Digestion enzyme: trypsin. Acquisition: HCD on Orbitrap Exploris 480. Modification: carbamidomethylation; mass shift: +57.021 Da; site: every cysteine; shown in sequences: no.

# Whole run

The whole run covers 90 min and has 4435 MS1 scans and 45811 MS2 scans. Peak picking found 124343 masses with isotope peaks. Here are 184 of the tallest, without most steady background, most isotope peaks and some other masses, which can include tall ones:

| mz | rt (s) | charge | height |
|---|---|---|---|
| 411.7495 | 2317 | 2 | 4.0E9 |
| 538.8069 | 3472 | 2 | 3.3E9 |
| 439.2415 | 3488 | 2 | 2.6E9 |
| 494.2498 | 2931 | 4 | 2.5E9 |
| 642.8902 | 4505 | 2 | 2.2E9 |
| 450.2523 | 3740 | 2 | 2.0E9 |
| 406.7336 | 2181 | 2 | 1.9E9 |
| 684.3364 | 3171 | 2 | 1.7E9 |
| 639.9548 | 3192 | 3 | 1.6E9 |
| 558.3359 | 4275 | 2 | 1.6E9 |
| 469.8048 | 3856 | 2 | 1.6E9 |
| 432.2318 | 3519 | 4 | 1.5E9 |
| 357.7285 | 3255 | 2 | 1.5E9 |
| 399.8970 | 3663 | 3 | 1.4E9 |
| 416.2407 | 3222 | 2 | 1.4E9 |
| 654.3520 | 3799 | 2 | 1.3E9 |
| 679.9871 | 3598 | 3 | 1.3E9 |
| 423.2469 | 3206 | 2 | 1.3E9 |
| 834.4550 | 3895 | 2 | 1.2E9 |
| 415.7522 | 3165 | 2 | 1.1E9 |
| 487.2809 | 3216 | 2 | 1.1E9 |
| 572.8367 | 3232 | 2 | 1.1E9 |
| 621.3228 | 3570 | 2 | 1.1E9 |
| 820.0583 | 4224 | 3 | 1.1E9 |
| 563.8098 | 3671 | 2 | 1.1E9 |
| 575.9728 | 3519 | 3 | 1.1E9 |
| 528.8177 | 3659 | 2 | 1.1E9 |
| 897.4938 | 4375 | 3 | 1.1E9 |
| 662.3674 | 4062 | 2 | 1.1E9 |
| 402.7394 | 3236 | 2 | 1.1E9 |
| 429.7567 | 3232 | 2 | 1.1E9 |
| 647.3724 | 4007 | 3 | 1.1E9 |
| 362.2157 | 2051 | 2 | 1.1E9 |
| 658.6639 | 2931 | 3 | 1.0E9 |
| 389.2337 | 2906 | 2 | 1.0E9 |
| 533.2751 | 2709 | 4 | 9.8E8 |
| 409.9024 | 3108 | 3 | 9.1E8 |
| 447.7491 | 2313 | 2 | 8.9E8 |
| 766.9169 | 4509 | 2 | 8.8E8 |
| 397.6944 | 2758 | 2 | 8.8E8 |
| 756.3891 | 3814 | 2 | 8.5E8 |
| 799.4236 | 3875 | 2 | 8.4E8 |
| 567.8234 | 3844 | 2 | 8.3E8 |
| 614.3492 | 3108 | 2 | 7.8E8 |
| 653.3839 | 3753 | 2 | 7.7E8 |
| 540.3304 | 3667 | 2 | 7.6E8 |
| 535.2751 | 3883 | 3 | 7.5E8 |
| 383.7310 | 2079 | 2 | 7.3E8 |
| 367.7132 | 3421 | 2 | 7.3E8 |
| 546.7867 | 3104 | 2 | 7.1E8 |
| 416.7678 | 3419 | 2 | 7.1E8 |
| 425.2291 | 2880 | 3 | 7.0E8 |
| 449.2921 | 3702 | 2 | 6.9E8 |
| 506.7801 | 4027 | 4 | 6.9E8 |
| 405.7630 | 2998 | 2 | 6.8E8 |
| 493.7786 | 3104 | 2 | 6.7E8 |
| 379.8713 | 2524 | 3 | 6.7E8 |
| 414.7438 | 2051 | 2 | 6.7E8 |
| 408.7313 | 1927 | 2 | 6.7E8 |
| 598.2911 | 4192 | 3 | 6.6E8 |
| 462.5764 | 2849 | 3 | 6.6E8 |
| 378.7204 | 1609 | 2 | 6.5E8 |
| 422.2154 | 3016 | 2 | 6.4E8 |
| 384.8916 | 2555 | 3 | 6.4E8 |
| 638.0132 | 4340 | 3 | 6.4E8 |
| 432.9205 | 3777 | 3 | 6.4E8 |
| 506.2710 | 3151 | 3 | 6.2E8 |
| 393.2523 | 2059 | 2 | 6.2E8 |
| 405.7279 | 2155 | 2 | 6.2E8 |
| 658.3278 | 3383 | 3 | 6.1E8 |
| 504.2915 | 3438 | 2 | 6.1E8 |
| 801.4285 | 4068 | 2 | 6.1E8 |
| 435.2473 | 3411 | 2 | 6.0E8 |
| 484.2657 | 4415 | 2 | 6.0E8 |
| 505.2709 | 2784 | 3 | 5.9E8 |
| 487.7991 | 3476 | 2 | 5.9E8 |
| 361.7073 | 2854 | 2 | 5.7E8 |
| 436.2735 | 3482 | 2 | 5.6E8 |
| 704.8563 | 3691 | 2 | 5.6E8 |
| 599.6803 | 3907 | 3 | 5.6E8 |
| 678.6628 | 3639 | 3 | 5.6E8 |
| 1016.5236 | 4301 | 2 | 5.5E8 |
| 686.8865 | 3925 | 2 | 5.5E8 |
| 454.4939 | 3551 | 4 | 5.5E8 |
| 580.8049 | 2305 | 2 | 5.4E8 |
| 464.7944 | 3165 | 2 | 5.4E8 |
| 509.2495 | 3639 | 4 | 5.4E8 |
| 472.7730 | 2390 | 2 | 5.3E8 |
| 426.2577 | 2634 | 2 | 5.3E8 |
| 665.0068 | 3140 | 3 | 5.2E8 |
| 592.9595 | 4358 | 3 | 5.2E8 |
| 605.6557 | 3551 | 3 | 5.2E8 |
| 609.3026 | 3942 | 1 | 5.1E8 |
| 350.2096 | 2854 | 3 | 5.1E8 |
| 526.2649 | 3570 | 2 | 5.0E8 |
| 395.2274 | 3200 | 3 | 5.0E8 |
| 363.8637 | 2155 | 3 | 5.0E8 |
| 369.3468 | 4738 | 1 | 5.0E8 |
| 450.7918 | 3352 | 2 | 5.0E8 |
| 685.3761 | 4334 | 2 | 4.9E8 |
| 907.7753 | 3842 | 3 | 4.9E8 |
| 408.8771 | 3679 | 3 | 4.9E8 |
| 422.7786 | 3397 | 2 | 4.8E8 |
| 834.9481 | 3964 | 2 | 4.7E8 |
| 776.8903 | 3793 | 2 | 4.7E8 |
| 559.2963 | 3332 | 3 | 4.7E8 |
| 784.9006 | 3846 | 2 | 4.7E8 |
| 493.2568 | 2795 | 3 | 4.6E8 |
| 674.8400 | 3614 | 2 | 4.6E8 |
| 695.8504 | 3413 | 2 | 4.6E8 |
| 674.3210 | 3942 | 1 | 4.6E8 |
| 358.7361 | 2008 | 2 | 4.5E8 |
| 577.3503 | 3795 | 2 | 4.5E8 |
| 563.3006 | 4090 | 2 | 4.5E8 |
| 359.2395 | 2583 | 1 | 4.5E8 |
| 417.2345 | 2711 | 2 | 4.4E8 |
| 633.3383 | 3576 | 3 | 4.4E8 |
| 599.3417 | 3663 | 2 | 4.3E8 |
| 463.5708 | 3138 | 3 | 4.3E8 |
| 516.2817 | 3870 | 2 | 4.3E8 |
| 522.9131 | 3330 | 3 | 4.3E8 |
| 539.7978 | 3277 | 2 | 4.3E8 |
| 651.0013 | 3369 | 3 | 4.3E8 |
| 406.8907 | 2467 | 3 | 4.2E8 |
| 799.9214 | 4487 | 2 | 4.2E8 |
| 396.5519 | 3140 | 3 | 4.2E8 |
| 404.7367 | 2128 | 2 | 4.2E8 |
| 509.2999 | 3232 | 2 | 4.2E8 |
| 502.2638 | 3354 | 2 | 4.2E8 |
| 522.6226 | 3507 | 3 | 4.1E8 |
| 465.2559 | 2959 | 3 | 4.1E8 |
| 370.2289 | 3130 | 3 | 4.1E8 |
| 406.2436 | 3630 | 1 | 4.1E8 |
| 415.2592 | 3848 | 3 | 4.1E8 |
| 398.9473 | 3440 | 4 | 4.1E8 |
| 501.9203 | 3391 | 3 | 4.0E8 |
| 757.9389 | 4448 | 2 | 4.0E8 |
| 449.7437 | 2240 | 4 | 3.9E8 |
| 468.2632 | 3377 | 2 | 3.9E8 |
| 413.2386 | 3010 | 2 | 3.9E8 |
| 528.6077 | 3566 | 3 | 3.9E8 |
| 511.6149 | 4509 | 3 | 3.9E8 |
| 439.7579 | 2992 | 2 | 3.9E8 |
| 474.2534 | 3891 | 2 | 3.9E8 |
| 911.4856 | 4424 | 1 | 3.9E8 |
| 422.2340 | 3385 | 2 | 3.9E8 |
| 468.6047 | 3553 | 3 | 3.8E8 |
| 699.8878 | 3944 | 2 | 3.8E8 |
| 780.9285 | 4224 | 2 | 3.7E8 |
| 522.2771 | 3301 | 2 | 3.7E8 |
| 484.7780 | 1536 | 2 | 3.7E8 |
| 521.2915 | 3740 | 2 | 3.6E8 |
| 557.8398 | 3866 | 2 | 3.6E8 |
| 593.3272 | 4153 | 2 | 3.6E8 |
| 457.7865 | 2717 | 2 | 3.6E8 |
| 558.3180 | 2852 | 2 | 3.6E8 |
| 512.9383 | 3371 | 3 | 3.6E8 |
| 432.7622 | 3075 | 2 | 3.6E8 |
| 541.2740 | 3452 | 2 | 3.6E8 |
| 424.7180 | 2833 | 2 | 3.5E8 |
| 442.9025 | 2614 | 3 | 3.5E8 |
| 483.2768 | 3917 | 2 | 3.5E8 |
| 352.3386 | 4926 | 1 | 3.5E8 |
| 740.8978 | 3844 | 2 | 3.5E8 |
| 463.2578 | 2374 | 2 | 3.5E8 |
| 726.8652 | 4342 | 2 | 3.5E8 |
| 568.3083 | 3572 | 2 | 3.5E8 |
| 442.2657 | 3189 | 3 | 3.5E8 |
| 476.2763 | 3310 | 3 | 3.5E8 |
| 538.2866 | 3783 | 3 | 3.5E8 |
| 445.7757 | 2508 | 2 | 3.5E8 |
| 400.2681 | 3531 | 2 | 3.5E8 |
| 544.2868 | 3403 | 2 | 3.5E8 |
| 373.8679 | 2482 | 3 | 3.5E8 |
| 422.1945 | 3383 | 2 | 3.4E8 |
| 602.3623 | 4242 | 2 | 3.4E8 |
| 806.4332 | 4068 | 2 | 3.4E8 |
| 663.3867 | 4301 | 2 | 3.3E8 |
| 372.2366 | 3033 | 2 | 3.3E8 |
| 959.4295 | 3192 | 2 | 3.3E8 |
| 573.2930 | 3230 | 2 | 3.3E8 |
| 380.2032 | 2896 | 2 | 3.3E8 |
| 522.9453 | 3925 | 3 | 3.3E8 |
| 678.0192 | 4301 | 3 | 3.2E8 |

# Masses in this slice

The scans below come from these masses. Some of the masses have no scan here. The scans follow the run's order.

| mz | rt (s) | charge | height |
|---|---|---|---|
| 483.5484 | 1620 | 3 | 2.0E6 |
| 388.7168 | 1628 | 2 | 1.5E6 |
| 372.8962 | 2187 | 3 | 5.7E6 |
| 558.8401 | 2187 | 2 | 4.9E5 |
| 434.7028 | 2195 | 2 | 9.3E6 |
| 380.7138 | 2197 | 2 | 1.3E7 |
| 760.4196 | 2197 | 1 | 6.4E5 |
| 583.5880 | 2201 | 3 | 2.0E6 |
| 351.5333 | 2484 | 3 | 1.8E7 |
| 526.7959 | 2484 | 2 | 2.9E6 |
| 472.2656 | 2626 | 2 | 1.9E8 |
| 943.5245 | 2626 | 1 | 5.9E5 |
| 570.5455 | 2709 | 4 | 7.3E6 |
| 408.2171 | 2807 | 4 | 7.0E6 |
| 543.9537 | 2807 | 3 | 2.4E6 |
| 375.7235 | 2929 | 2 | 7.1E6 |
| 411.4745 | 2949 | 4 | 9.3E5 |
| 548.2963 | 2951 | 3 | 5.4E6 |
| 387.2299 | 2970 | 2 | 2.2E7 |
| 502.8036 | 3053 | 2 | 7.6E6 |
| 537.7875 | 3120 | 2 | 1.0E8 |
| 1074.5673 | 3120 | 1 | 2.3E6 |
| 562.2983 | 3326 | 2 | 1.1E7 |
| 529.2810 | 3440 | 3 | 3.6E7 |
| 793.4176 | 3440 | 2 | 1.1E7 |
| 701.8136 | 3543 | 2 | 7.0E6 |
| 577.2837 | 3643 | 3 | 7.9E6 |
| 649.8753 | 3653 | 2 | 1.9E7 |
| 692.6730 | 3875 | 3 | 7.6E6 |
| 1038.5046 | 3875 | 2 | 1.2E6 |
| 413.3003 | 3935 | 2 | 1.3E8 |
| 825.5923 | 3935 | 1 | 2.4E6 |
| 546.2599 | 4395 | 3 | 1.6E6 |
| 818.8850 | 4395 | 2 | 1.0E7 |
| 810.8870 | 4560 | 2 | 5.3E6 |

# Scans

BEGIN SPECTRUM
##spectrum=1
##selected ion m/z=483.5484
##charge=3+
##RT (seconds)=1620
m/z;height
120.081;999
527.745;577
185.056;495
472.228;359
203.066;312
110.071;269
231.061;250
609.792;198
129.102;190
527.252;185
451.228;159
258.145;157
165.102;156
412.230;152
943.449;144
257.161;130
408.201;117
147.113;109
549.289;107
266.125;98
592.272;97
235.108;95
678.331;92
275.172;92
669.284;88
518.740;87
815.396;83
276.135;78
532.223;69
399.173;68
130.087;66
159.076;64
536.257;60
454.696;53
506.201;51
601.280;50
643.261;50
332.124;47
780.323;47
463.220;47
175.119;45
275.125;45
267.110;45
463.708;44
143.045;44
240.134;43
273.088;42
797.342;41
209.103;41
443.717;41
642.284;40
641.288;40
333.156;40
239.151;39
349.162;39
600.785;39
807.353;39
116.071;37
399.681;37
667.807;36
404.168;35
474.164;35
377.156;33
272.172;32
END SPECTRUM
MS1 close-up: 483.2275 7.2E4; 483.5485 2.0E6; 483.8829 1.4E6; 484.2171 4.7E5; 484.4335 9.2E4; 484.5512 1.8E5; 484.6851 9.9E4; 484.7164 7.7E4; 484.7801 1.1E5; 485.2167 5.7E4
Best hit: DDFQGAHEHHQK
Estimated probability: 99%
Ion assignments:
y1	147.113
y2	275.172
y3	412.230
y4	549.289
y5	678.331
y6	815.396
y6(2+)	408.201
y7(2+)	443.717
y8	943.449
y8(2+)	472.228
y9(2+)	536.257
y10(2+)	609.792
b2	231.061
y1-H2O	129.102
y1-NH3	130.087
y2-H2O	257.161
y2-NH3	258.145
y6-NH3(2+)	399.681
y8-H2O(2+)	463.220
y9-H2O(2+)	527.252
y9-NH3(2+)	527.745
y10-H2O(2+)	600.785
y10-NH3(2+)	601.280
a2	203.066
AH internal	209.103
HQ internal	266.125
HE internal	267.110
HH internal	275.125
FQ internal	276.135
FQG internal	333.156
HEH internal	404.168
EHHQ internal	532.223
H immonium	110.071
F immonium	120.081

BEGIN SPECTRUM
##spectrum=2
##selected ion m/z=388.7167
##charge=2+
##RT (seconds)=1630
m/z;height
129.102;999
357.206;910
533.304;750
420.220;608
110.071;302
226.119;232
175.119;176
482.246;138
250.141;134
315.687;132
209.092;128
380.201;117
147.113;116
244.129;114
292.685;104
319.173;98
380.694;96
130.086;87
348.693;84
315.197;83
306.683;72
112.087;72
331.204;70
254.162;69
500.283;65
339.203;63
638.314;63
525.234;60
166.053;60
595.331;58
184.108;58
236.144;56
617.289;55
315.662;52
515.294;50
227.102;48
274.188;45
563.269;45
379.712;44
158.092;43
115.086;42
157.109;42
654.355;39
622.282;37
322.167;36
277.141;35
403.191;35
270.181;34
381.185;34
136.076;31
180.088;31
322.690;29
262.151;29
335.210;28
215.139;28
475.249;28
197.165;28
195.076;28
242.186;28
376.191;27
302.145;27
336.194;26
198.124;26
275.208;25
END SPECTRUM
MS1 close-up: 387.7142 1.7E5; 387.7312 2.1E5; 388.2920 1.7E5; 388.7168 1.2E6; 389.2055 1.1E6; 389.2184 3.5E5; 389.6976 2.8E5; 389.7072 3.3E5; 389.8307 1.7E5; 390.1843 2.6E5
Best hit: DKLTGSR
Estimated probability: 95%
Ion assignments:
y1	175.119
y2	262.151
y3	319.173
y4	420.220
y5	533.304
y6(2+)	331.204
b2	244.129
y1-H2O	157.109
y1-NH3	158.092
y3-NH3	302.145
y4-NH3	403.191
y5-H2O	515.294
y6-NH3(2+)	322.690
b2-H2O	226.119
b2-NH3	227.102
b3-H2O	339.203
parent-H2O(2+)	379.712
parent-NH3(2+)	380.201
LT internal	215.139
KL internal	242.186
R-NH3 immonium	112.087

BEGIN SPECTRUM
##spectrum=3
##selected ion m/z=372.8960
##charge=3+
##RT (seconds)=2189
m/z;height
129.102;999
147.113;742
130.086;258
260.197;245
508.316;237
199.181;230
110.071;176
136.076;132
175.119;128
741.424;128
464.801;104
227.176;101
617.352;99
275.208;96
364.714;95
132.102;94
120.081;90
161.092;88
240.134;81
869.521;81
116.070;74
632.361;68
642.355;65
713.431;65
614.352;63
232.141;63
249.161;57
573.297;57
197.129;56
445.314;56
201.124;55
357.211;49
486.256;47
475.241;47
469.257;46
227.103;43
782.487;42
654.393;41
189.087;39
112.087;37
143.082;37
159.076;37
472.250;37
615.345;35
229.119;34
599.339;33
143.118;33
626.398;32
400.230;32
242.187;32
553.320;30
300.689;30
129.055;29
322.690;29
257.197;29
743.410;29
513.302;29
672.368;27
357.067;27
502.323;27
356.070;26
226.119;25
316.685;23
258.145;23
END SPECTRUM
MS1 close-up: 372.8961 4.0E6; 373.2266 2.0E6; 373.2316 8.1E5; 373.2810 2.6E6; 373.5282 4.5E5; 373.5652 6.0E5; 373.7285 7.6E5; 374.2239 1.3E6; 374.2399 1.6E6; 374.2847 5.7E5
Best hit: TSIRDVAVKK
Estimated probability: 99%
Ion assignments:
y1	147.113
y2	275.208
y4	445.314
y8(2+)	464.801
y9(2+)	508.316
b2	189.087
b5	573.297
b6	672.368
b7	743.410
y1-H2O	129.102
y1-NH3	130.086
y2-H2O	257.197
a2	161.092
SIRD internal	472.250
R-NH3 immonium	112.087

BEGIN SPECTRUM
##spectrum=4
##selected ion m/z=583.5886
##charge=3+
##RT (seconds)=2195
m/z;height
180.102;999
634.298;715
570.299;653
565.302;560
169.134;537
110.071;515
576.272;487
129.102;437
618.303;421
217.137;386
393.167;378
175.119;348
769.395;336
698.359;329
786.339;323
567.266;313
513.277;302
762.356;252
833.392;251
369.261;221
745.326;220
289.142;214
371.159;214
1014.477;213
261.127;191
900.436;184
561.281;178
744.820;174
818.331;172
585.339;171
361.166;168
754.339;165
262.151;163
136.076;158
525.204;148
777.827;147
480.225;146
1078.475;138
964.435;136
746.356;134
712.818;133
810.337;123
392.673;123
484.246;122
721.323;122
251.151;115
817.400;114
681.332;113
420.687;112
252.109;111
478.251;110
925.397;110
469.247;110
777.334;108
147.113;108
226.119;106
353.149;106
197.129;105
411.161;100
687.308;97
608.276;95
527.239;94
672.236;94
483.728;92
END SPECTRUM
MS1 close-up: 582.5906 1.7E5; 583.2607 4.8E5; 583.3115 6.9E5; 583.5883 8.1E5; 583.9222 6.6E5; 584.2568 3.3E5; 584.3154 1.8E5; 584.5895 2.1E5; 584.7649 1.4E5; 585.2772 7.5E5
Best hit: unidentified
Seems to contain ions of: IM(+15.99)NGTHNMAQGPAM(+15.99)SR, charge 3, m/z 583.26; its peaks: y1 175.119, b2 261.127, y2 262.151, y4 480.225, y6 634.298, y7 762.356, y8 833.392, y9 964.435, y10 1078.475

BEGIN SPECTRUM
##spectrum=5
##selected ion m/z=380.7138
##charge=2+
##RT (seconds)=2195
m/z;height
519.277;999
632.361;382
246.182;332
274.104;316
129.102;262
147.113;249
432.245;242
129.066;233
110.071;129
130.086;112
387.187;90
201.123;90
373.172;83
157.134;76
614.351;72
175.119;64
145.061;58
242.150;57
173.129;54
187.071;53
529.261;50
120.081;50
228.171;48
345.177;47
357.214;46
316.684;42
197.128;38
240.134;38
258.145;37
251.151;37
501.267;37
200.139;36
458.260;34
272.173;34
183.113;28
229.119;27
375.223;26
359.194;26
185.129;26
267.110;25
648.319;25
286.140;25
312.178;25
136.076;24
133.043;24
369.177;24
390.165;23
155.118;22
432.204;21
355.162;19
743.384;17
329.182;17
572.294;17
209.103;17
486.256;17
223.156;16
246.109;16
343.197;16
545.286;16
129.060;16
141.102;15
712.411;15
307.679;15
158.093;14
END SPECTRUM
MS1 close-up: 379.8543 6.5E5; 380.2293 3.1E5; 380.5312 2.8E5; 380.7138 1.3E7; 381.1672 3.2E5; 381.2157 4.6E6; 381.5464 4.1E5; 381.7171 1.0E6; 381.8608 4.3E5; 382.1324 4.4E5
Best hit: GALSGEVK
Estimated probability: 95%
Ion assignments:
y1	147.113
y2	246.182
y3	375.223
y4	432.245
y5	519.277
y6	632.361
y6(2+)	316.684
b2	129.066
b3	242.150
b4	329.182
y1-H2O	129.102
y1-NH3	130.086
y2-H2O	228.171
y3-H2O	357.214
y5-H2O	501.267
y6-H2O	614.351
y6-H2O(2+)	307.679
y7-H2O(2+)	343.197
SG internal	145.061
AL-CO internal	157.134
LS-CO internal	173.129
LS-H2O internal	183.113
AL internal	185.129
GE internal	187.071
LS internal	201.123
EV internal	229.119
LSG-H2O internal	240.134
LSG internal	258.145
SGE internal	274.104
GEV internal	286.140
SGEV internal	373.172
LSGE internal	387.187

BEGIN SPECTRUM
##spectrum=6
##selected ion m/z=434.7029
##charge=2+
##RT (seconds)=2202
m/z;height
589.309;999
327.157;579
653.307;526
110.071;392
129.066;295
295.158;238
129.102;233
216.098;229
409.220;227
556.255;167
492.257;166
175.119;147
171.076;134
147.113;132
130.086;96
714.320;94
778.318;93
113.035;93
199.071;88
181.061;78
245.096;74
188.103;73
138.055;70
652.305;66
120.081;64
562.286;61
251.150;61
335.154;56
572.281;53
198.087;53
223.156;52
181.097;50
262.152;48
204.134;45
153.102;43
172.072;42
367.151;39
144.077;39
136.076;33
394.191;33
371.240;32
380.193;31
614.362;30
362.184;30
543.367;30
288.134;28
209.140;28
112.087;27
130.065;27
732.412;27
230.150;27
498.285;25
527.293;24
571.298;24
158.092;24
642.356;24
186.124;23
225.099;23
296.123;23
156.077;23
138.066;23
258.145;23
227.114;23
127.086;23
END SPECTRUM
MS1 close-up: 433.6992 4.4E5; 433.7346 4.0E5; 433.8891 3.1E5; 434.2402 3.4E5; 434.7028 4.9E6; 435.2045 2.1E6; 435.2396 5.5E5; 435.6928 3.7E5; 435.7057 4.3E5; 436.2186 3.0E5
Best hit: TNPM(+15.99)FSR
Estimated probability: 99%
Ion assignments:
y1	175.119
y2	262.152
y3	409.220
y4	556.255
y5	653.307
y5(2+)	327.157
b2	216.098
y1-NH3	158.092
y4-CH4SO	492.257
y5-CH4SO	589.309
y5-CH4SO(2+)	295.158
b2-H2O	198.087
b2-NH3	199.071
b3-NH3	296.123
a2	188.103
R-NH3 immonium	112.087
F immonium	120.081

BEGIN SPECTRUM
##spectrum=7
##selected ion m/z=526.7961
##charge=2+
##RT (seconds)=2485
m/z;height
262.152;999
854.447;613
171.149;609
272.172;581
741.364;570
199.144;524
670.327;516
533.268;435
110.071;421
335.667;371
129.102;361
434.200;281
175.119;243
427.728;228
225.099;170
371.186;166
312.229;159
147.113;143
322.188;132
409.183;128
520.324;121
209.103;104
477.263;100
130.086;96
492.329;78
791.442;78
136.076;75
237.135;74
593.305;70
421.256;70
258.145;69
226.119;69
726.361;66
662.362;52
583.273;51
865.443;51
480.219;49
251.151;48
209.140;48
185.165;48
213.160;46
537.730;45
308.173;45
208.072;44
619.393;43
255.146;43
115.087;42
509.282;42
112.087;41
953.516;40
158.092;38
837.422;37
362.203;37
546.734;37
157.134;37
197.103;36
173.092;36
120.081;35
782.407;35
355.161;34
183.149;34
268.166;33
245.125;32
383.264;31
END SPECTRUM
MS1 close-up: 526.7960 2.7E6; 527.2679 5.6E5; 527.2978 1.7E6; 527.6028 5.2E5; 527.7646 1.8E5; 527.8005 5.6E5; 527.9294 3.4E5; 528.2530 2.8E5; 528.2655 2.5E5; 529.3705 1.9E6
Best hit: VVLAHVGDSR
Estimated probability: 99%
Ion assignments:
y1	175.119
y2	262.152
y4	434.200
y5	533.268
y6	670.327
y6(2+)	335.667
y7	741.364
y7(2+)	371.186
y8	854.447
y8(2+)	427.728
y9	953.516
y9(2+)	477.263
b2	199.144
b3	312.229
b4	383.264
b5	520.324
b6	619.393
b8	791.442
y1-NH3	158.092
y2-NH3	245.125
y8-NH3	837.422
a2	171.149
a5	492.329
VL-CO internal	185.165
AH internal	209.103
HV-CO internal	209.140
VL internal	213.160
HV internal	237.135
AHV internal	308.173
LAH internal	322.188
HVGD internal	409.183
VLAH internal	421.256
H immonium	110.071
R-NH3 immonium	112.087

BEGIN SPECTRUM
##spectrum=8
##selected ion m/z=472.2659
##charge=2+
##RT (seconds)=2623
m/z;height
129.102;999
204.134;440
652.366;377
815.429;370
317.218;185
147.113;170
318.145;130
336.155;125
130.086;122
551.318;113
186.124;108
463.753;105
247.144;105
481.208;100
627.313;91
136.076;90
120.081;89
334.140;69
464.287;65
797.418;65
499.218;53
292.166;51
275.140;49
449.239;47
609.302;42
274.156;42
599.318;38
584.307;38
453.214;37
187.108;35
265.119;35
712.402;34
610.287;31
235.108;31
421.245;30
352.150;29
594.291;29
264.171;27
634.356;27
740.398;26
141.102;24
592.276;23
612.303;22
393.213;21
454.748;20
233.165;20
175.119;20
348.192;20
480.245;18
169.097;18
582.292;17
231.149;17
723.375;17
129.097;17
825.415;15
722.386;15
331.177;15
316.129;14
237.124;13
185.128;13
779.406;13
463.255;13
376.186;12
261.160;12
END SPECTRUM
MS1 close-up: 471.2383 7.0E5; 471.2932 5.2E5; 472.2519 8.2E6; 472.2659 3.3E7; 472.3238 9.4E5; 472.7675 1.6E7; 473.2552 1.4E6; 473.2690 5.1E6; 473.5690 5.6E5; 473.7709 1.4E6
Best hit: KYTSFIGK
Estimated probability: 99%
Ion assignments:
y1	147.113
y2	204.134
y3	317.218
y4	464.287
y5	551.318
y6	652.366
y7	815.429
b2	292.166
b3	393.213
b4	480.245
b5	627.313
b6	740.398
b7	797.418
y1-H2O	129.102
y1-NH3	130.086
y2-H2O	186.124
y2-NH3	187.108
y6-H2O	634.356
b2-H2O	274.156
b2-NH3	275.140
b3-NH3	376.186
b5-H2O	609.302
b5-NH3	610.287
b6-H2O	722.386
b6-NH3	723.375
b7-H2O	779.406
a2	264.171
a5	599.318
a6	712.402
parent-NH3(2+)	463.753
FI-CO internal	233.165
SF internal	235.108
YT-CO internal	237.124
FI internal	261.160
YT internal	265.119
TSF-H2O internal	318.145
YTS-H2O internal	334.140
TSF internal	336.155
SFI internal	348.192
YTS internal	352.150
TSFI internal	449.239
YTSF internal	499.218
F immonium	120.081
Y immonium	136.076

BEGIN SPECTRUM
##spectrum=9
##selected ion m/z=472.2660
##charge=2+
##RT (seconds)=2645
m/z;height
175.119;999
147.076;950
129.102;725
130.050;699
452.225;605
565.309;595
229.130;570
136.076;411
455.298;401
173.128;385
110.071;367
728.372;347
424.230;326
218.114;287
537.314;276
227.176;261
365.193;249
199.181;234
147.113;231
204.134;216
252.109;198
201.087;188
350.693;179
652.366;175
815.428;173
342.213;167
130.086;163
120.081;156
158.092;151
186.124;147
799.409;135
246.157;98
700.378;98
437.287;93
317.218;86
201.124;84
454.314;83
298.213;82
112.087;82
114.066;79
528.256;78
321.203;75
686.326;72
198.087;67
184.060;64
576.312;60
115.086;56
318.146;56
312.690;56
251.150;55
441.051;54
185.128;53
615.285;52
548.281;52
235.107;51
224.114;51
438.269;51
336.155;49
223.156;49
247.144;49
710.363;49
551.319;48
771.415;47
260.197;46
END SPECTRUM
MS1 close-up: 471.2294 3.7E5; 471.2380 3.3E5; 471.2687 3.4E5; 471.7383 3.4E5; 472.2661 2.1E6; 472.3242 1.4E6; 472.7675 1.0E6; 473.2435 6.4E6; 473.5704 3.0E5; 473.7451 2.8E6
The same precursor as scan 8 and at about the same time. Shared peaks include that scan's y1, y2, y3, y5, y6 and y7.
Best hit: KYTSFIGK
Estimated probability: 90%
Ion assignments:
y1	147.113
y2	204.134
y3	317.218
y5	551.319
y6	652.366
y7	815.428
y1-H2O	129.102
y1-NH3	130.086
y2-H2O	186.124
F immonium	120.081
Y immonium	136.076

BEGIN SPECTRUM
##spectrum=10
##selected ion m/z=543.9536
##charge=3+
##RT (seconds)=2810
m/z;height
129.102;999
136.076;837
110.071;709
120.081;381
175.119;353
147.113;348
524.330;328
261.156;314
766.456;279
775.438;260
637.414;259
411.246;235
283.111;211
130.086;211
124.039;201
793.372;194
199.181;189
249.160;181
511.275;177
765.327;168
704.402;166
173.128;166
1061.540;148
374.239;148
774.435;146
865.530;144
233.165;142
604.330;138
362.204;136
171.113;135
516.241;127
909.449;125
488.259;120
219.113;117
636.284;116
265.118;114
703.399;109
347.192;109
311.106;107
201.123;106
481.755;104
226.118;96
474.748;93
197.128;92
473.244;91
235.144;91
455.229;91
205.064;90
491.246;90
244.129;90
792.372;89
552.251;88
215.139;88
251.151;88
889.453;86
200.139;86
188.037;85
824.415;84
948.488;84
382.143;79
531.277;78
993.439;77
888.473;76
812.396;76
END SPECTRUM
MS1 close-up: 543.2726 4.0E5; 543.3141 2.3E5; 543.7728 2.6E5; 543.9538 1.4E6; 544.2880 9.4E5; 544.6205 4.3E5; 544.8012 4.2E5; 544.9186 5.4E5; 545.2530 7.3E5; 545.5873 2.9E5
Best hit: AQHNNAEVEIIHVR
Estimated probability: 99%
Ion assignments:
y1	175.119
y3	411.246
y4	524.330
y5	637.414
y6	766.456
y7	865.530
b6	636.284
b7	765.327
b9	993.439
H immonium	110.071

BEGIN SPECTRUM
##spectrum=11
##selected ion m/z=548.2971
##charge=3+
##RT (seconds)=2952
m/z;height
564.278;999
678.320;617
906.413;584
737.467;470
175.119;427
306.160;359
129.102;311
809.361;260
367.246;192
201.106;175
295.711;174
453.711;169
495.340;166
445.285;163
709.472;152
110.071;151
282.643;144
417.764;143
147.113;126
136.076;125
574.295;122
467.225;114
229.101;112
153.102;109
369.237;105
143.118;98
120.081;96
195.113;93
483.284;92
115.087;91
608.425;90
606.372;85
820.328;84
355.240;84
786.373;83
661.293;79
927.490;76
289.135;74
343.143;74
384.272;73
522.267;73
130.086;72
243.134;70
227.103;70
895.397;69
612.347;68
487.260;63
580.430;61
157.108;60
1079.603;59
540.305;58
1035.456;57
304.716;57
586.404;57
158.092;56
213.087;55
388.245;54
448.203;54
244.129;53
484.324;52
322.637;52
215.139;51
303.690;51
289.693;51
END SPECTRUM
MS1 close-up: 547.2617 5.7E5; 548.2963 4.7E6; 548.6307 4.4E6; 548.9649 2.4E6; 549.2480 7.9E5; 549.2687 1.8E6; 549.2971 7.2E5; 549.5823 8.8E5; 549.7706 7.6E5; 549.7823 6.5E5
Best hit: RPIKLEPMNPYER
Estimated probability: 99%
Ion assignments:
y1	175.119
y3	467.225
y4	564.278
y4(2+)	282.643
y5	678.320
y6	809.361
y7	906.413
y7(2+)	453.711
y8	1035.456
b3	367.246
b4	495.340
b5	608.425
b5(2+)	304.716
b6	737.467
b6(2+)	369.237
b7(2+)	417.764
b8(2+)	483.284
b9	1079.603
b9(2+)	540.305
y1-H2O	157.108
y1-NH3	158.092
y5-NH3	661.293
b5-H2O(2+)	295.711
a5	580.430
a6	709.472
PM-CO internal	201.106
LE-CO internal	215.139
EP internal	227.103
PM internal	229.101
LE internal	243.134
PMN internal	343.143
Y immonium	136.076

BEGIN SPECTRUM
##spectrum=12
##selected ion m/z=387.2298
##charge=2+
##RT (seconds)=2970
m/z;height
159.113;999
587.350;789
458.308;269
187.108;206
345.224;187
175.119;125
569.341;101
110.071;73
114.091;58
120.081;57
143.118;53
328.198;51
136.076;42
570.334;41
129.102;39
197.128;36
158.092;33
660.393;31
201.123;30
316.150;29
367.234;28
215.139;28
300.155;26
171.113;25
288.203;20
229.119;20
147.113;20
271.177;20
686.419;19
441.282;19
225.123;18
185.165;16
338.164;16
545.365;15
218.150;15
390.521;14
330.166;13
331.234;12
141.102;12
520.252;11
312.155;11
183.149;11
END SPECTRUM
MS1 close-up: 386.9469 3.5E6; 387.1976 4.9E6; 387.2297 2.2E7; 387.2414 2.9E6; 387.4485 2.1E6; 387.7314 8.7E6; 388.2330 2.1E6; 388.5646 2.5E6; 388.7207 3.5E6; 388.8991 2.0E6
Best hit: SVELGIR
Estimated probability: 99%
Ion assignments:
y1	175.119
y2	288.203
y3	345.224
y4	458.308
y5	587.350
y6	686.419
b2	187.108
b3	316.150
y1-NH3	158.092
y2-NH3	271.177
y3-NH3	328.198
y4-NH3	441.282
y5-H2O	569.341
a2	159.113
LG-CO internal	143.118
LG internal	171.113
VE-CO internal	201.123
VE internal	229.119
ELG internal	300.155

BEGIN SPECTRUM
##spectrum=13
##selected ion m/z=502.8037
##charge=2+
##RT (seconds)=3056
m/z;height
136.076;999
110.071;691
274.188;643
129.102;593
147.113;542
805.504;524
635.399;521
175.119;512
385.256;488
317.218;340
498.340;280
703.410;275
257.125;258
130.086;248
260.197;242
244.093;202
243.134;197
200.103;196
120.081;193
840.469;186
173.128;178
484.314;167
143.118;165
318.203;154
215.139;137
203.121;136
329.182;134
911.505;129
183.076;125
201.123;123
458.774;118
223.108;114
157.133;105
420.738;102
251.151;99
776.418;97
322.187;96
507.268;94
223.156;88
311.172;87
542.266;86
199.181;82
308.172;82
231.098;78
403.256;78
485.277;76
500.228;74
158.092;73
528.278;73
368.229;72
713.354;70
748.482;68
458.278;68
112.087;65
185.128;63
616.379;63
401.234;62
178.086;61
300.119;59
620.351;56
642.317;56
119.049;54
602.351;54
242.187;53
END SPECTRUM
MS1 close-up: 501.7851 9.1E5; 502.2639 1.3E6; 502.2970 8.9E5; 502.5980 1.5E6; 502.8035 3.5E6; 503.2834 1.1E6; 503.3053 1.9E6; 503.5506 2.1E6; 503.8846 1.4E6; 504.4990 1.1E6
Best hit: AQGIHIPIR
Estimated probability: 99%
Ion assignments:
y1	175.119
y3	385.256
y4	498.340
y5	635.399
y5(2+)	318.203
y6	748.482
y7	805.504
y7(2+)	403.256
b2	200.103
b3	257.125
b5	507.268
b6	620.351
y1-NH3	158.092
y3-NH3	368.229
y8-NH3(2+)	458.774
b2-NH3	183.076
GIH internal	308.172
H immonium	110.071
R-NH3 immonium	112.087

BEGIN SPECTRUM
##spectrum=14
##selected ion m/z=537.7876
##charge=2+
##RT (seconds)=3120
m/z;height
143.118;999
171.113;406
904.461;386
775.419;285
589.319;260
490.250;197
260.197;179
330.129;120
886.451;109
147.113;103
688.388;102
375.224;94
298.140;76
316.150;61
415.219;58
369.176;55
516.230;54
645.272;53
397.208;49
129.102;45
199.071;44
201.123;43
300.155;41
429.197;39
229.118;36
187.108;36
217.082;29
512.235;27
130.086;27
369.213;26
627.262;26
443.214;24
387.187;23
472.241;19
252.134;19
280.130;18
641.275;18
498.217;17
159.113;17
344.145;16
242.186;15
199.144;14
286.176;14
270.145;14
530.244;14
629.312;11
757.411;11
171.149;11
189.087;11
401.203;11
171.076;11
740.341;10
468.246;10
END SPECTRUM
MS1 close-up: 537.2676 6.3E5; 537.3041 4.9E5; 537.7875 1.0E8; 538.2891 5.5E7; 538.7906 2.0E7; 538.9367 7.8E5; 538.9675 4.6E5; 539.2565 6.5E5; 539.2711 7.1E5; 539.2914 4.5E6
Best hit: AVESVVDDIK
Estimated probability: 99%
Ion assignments:
y1	147.113
y2	260.197
y3	375.224
y4	490.250
y5	589.319
y6	688.388
y7	775.419
y8	904.461
b2	171.113
b3	300.155
b4	387.187
y1-H2O	129.102
y1-NH3	130.086
y2-H2O	242.186
y4-H2O	472.241
y7-H2O	757.411
y8-H2O	886.451
b4-H2O	369.176
b5-H2O	468.246
a2	143.118
SV-CO internal	159.113
VV-CO internal	171.149
SV internal	187.108
ES-CO internal	189.087
ES-H2O internal	199.071
VV internal	199.144
VE-CO internal	201.123
ES internal	217.082
VE internal	229.118
SVV internal	286.176
VES-H2O internal	298.140
VES internal	316.150
VDD internal	330.129
DDI internal	344.145
SVVD internal	401.203
VESV internal	415.219
VVDD internal	429.197
VDDI internal	443.214

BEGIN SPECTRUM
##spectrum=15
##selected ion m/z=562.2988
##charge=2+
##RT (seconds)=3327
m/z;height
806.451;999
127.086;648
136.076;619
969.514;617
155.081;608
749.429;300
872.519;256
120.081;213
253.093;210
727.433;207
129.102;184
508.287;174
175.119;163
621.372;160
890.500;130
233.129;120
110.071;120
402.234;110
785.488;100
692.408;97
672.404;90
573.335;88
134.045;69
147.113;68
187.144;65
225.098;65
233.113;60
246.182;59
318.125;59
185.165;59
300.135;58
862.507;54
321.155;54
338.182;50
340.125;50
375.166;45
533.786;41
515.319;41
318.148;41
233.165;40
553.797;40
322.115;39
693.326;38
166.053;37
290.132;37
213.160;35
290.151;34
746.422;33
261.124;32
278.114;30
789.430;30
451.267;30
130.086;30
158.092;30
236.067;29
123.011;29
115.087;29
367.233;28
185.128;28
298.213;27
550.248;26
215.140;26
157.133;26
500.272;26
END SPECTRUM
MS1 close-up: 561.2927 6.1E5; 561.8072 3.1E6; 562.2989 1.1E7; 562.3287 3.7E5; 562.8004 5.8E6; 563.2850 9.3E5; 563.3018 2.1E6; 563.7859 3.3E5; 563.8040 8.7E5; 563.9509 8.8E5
Best hit: GPYGGALGIYR
Estimated probability: 99%
Ion assignments:
y1	175.119
y2	338.182
y3	451.267
y4	508.287
y5	621.372
y6	692.408
y7	749.429
y8	806.451
y9	969.514
y10(2+)	533.786
b2	155.081
b3	318.148
b4	375.166
y1-NH3	158.092
y2-NH3	321.155
y8-NH3	789.430
b3-H2O	300.135
a2	127.086
a3	290.151
AL-CO internal	157.133
AL internal	185.128
PY-CO internal	233.129
PY internal	261.124
YGG internal	278.114
Y immonium	136.076
Likely also present: DHSLVGELVR, charge 2, m/z 562.81; its peaks: b2 253.093, b3 340.125, y5 573.335, y6 672.404, y7 785.488, y8 872.519

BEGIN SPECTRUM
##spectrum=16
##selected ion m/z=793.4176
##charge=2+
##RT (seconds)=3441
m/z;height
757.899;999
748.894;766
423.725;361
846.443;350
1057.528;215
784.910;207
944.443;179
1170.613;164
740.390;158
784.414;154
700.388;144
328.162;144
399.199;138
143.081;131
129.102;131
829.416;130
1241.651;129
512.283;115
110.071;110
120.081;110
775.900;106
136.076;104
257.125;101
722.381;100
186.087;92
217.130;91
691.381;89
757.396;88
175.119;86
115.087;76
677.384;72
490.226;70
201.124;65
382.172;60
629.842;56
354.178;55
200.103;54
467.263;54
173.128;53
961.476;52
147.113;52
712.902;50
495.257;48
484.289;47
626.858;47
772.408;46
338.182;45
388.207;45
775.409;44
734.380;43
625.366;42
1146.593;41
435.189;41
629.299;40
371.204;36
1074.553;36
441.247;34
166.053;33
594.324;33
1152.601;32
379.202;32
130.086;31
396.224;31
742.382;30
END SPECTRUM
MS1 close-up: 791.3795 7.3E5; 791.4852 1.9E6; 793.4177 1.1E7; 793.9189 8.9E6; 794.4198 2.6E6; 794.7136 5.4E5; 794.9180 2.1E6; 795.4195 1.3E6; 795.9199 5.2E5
Best hit: AAGQALLDSLRREDA
Estimated probability: 99%
Ion assignments:
y4	490.226
y7	846.443
y7(2+)	423.725
y8	961.476
y9	1074.553
y10(2+)	594.324
y11(2+)	629.842
y13(2+)	722.381
y14(2+)	757.899
b2	143.081
b3	200.103
b4	328.162
b5	399.199
b6	512.283
b7	625.366
b8	740.390
b12(2+)	626.858
b13(2+)	691.381
b14(2+)	748.894
y5-NH3	629.299
y6-NH3	742.382
y7-NH3	829.416
y8-NH3	944.443
y9-NH3	1057.528
y10-NH3	1170.613
y11-NH3	1241.651
b5-NH3	382.172
b6-NH3	495.257
a2	115.087
a5	371.204
a6	484.289
parent-H2O(2+)	784.414
parent-NH3(2+)	784.910
SL-CO internal	173.128
GQ internal	186.087
SL internal	201.124
AGQ internal	257.125

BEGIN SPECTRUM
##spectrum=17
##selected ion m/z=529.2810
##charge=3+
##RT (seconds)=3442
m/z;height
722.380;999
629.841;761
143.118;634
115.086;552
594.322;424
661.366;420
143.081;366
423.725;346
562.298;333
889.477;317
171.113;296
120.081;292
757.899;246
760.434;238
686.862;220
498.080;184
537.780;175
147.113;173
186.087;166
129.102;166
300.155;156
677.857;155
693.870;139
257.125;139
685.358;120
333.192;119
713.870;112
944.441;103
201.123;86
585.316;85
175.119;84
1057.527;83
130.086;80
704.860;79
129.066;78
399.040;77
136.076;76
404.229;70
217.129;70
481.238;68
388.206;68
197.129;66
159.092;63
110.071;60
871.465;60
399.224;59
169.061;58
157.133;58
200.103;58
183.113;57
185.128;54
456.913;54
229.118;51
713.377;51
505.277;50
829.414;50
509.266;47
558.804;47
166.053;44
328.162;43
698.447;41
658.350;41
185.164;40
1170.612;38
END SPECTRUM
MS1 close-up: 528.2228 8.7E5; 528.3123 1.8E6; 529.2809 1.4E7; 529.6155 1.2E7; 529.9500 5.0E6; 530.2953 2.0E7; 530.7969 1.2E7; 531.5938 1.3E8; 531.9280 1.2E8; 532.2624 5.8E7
The same neutral mass as scan 16, at another charge and at about the same time. The peaks in common include that scan's b2, b3, b4, y7(2+), y10(2+), y11(2+), y13(2+) and y14(2+).
Best hit: AAGQALLDSLRREDA
Estimated probability: 99%
Ion assignments:
y7(2+)	423.725
y8(2+)	481.238
y9(2+)	537.780
y10(2+)	594.322
y11(2+)	629.841
y12(2+)	693.870
y13(2+)	722.380
y14(2+)	757.899
b2	143.081
b3	200.103
b4	328.162
y7-NH3	829.414
y8-NH3	944.441
y9-NH3	1057.527
y10-NH3	1170.612
y10-H2O(2+)	585.316
y12-NH3(2+)	685.358
y13-H2O(2+)	713.377
y13-NH3(2+)	713.870
a2	115.086
AG internal	129.066
AL-CO internal	157.133
SL-H2O internal	183.113
AL internal	185.128
GQ internal	186.087
SL internal	201.123
LD internal	229.118
AGQ internal	257.125

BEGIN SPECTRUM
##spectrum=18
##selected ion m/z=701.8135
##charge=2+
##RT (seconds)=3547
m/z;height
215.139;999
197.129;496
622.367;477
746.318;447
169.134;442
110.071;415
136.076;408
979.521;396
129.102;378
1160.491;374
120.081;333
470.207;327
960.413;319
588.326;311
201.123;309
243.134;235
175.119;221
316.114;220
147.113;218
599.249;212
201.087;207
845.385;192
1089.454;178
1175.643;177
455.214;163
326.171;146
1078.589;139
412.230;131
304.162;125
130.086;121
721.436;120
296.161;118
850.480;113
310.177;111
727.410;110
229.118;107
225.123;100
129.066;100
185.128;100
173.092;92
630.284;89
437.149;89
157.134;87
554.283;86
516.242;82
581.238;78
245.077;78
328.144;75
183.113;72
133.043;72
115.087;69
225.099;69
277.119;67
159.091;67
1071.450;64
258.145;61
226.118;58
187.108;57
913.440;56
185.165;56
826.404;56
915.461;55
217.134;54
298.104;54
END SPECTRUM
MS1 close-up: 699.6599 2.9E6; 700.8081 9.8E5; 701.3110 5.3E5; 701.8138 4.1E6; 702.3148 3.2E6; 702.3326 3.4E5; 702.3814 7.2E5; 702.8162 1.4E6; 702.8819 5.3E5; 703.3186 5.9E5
Best hit: EIAEDVFECYK
Estimated probability: 99%
Ion assignments:
y1	147.113
y2	310.177
y3	470.207
y4	599.249
y5	746.318
y6	845.385
y7	960.413
y8	1089.454
y9	1160.491
b2	243.134
y1-H2O	129.102
y1-NH3	130.086
y4-H2O	581.238
y8-H2O	1071.450
b2-H2O	225.123
b3-H2O	296.161
a2	215.139
IA-CO internal	157.134
AE-CO internal	173.092
IA internal	185.128
AE internal	201.087
ED internal	245.077
FE internal	277.119
AED-H2O internal	298.104
AED internal	316.114
FEC internal	437.149
F immonium	120.081
C(cam) immonium	133.043
Y immonium	136.076

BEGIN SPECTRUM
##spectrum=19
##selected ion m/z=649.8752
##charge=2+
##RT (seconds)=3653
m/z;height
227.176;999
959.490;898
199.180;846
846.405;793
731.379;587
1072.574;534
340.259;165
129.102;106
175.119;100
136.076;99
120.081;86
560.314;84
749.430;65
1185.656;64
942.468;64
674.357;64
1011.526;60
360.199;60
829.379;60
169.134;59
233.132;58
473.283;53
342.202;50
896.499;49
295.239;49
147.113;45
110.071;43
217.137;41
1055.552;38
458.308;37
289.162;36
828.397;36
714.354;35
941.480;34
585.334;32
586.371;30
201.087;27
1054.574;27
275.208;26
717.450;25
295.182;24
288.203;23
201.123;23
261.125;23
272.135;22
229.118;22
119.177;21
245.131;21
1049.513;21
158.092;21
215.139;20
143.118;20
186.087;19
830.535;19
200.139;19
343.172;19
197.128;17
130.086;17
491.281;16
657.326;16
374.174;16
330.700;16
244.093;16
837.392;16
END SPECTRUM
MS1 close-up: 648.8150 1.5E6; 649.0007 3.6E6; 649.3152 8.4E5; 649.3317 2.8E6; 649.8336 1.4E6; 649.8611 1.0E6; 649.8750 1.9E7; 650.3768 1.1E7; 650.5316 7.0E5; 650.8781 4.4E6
Best hit: ILILDGNSLANR
Estimated probability: 99%
Ion assignments:
y1	175.119
y2	289.162
y3	360.199
y4	473.283
y5	560.314
y6	674.357
y7	731.379
y8	846.405
y9	959.490
y10	1072.574
y11	1185.656
b2	227.176
b3	340.259
y1-NH3	158.092
y2-NH3	272.135
y3-NH3	343.172
y6-NH3	657.326
y7-NH3	714.354
y8-H2O	828.397
y8-NH3	829.379
y9-H2O	941.480
y9-NH3	942.468
y10-NH3	1055.552
a2	199.180
AN internal	186.087
SL internal	201.123
LD internal	229.118
ILD internal	342.202
Likely also present: TGQDFYQGLLR, charge 2, m/z 649.33; its peaks: y2 288.203, y4 458.308, y5 586.371, y6 749.430, y7 896.499, y8 1011.526

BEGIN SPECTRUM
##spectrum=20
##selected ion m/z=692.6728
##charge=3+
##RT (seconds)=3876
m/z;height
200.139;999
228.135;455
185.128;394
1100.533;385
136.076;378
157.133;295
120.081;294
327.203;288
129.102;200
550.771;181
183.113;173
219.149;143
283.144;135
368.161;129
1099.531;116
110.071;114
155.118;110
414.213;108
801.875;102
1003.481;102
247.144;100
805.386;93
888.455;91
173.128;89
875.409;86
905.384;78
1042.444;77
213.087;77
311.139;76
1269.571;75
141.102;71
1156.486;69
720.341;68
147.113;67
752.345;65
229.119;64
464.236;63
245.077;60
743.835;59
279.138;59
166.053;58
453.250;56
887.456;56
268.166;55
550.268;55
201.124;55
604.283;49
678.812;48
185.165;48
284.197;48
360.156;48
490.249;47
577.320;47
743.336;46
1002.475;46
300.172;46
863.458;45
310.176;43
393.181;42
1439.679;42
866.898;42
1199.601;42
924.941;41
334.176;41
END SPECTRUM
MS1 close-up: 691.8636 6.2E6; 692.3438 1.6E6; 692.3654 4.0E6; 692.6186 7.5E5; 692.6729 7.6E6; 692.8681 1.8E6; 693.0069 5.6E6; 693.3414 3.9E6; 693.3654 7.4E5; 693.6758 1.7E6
Best hit: NLVFYGILNHGEDNKDEV
Estimated probability: 99%
Ion assignments:
y4	490.249
y8	905.384
y9	1042.444
y10	1156.486
y11	1269.571
y13	1439.679
y13(2+)	720.341
y14(2+)	801.875
y15(2+)	875.409
y16(2+)	924.941
b2	228.135
b3	327.203
y2-H2O	229.119
y15-NH3(2+)	866.898
b3-NH3	310.176
a2	200.139
VF-CO internal	219.149
ED internal	245.077
VF internal	247.144
FY-CO internal	283.144
GIL internal	284.197
FY internal	311.139
YGI internal	334.176
FYG internal	368.161
H immonium	110.071
F immonium	120.081
Y immonium	136.076

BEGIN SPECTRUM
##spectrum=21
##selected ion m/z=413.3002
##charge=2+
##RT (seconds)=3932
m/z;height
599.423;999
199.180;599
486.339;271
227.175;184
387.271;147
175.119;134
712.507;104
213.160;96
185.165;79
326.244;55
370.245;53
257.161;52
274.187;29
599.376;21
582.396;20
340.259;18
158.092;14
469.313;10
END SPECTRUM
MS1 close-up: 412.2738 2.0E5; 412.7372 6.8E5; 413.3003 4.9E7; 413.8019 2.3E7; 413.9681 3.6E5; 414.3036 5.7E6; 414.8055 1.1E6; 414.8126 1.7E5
Best hit: LILVLVR
Estimated probability: 99%
Ion assignments:
y1	175.119
y2	274.187
y3	387.271
y4	486.339
y5	599.423
y6	712.507
b2	227.175
b3	340.259
y1-NH3	158.092
y2-NH3	257.161
y3-NH3	370.245
y4-NH3	469.313
y5-NH3	582.396
a2	199.180
LV-CO internal	185.165
LV internal	213.160
ILV internal	326.244

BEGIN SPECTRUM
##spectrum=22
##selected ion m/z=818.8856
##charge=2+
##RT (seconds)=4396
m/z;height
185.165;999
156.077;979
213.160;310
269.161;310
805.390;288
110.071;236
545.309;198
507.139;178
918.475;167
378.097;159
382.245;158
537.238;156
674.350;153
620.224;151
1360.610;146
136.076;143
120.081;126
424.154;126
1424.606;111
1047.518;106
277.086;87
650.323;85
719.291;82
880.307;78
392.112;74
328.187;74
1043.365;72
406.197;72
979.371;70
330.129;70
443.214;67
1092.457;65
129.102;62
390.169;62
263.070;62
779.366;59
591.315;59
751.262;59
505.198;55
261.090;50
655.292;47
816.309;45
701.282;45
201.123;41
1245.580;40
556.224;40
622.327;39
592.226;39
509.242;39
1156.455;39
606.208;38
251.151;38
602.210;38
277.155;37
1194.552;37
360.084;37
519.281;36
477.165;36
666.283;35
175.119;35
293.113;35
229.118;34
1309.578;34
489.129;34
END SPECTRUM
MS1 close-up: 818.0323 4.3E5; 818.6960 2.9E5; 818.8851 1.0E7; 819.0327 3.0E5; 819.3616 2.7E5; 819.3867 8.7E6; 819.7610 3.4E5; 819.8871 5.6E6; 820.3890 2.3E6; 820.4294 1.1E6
Best hit: IVDDM(+15.99)ELMEYLIH
Estimated probability: 99%
Ion assignments:
y1	156.077
y2	269.161
y3	382.245
y4	545.309
y5	674.350
y6	805.390
y7	918.475
y8	1047.518
y9	1194.552
y10	1309.578
y10(2+)	655.292
y11	1424.606
b2	213.160
b3	328.187
b4	443.214
b6	719.291
b9	1092.457
y2-H2O	251.151
y10-CH4SO	1245.580
y11-CH4SO	1360.610
b6-H2O	701.282
a2	185.165
ME internal	261.090
DM(+15.99) internal	263.070
M(+15.99)E internal	277.086
YL internal	277.155
EY internal	293.113
VDD internal	330.129
DDM(+15.99) internal	378.097
M(+15.99)EL internal	390.169
DM(+15.99)E internal	392.112
EYL internal	406.197
MEY internal	424.154
VDDM(+15.99) internal	477.165
DM(+15.99)EL internal	505.198
DDM(+15.99)E internal	507.139
EYLI internal	519.281
LMEY internal	537.238
H immonium	110.071
Y immonium	136.076

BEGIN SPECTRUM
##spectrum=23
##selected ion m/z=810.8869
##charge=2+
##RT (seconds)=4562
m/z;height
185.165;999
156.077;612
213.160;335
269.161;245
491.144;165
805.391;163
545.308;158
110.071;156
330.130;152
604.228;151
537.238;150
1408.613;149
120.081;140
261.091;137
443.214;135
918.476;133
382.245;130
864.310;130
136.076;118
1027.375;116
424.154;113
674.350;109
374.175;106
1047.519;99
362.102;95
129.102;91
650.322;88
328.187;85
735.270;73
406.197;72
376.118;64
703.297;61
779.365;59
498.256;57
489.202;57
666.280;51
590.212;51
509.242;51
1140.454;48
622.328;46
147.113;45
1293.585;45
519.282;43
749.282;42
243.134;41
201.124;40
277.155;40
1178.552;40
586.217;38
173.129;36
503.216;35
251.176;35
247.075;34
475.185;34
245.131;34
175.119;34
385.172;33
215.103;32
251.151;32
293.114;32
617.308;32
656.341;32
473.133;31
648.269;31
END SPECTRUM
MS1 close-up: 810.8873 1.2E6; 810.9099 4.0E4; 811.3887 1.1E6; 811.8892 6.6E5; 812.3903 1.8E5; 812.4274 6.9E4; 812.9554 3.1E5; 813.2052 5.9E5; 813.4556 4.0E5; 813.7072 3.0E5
Against scan 22, this peptide measures about 16.00 Da lighter. The peaks in common include scan 22's y1, y2, y3, y4, y5, y6, y7 and y8. Shifted by that mass: scan 22's b6 to 703.297, y9 to 1178.552, y10 to 1293.585, y11 to 1408.613.
Best hit: IVDDMELMEYLIH
Estimated probability: 99%
Ion assignments:
y1	156.077
y2	269.161
y3	382.245
y4	545.308
y5	674.350
y6	805.391
y7	918.476
y8	1047.519
y9	1178.552
y10	1293.585
y11	1408.613
b2	213.160
b3	328.187
b4	443.214
b6	703.297
y2-H2O	251.151
y5-H2O	656.341
a2	185.165
VD internal	215.103
EL internal	243.134
LM internal	245.131
DM internal	247.075
ME internal	261.091
YL internal	277.155
EY internal	293.114
VDD internal	330.130
DDM internal	362.102
MEL internal	374.175
DME internal	376.118
EYL internal	406.197
MEY internal	424.154
DMEL internal	489.202
DDME internal	491.144
ELME internal	503.216
EYLI internal	519.282
LMEY internal	537.238
H immonium	110.071
Y immonium	136.076

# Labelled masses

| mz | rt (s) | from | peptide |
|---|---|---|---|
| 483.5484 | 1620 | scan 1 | DDFQGAHEHHQK |
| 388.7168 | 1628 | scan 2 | DKLTGSR |
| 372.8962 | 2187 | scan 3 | TSIRDVAVKK |
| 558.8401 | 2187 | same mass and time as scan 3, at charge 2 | TSIRDVAVKK |
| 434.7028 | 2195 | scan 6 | TNPM(+15.99)FSR |
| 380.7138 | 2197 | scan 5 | GALSGEVK |
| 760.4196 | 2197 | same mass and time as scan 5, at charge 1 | GALSGEVK |
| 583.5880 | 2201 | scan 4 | unknown |
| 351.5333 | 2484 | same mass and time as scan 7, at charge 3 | VVLAHVGDSR |
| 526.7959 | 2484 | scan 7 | VVLAHVGDSR |
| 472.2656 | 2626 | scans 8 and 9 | KYTSFIGK |
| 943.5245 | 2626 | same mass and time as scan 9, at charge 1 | KYTSFIGK |
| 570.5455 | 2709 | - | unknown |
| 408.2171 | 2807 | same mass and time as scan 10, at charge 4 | AQHNNAEVEIIHVR |
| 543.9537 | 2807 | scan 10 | AQHNNAEVEIIHVR |
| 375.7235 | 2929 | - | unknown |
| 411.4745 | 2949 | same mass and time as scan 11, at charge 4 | RPIKLEPMNPYER |
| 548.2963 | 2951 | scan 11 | RPIKLEPMNPYER |
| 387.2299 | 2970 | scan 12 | SVELGIR |
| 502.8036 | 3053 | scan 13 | AQGIHIPIR |
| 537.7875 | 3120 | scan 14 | AVESVVDDIK |
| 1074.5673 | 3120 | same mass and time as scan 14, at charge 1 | AVESVVDDIK |
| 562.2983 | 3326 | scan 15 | GPYGGALGIYR |
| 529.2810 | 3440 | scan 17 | AAGQALLDSLRREDA |
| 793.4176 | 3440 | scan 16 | AAGQALLDSLRREDA |
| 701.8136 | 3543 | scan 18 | EIAEDVFECYK |
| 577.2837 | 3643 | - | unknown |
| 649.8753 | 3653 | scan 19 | ILILDGNSLANR |
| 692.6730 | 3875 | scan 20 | NLVFYGILNHGEDNKDEV |
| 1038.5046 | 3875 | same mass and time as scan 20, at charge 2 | NLVFYGILNHGEDNKDEV |
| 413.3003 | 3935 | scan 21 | LILVLVR |
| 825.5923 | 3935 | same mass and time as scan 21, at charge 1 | LILVLVR |
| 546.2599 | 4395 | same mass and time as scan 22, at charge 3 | IVDDM(+15.99)ELMEYLIH |
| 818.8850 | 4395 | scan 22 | IVDDM(+15.99)ELMEYLIH |
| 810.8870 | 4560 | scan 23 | IVDDMELMEYLIH |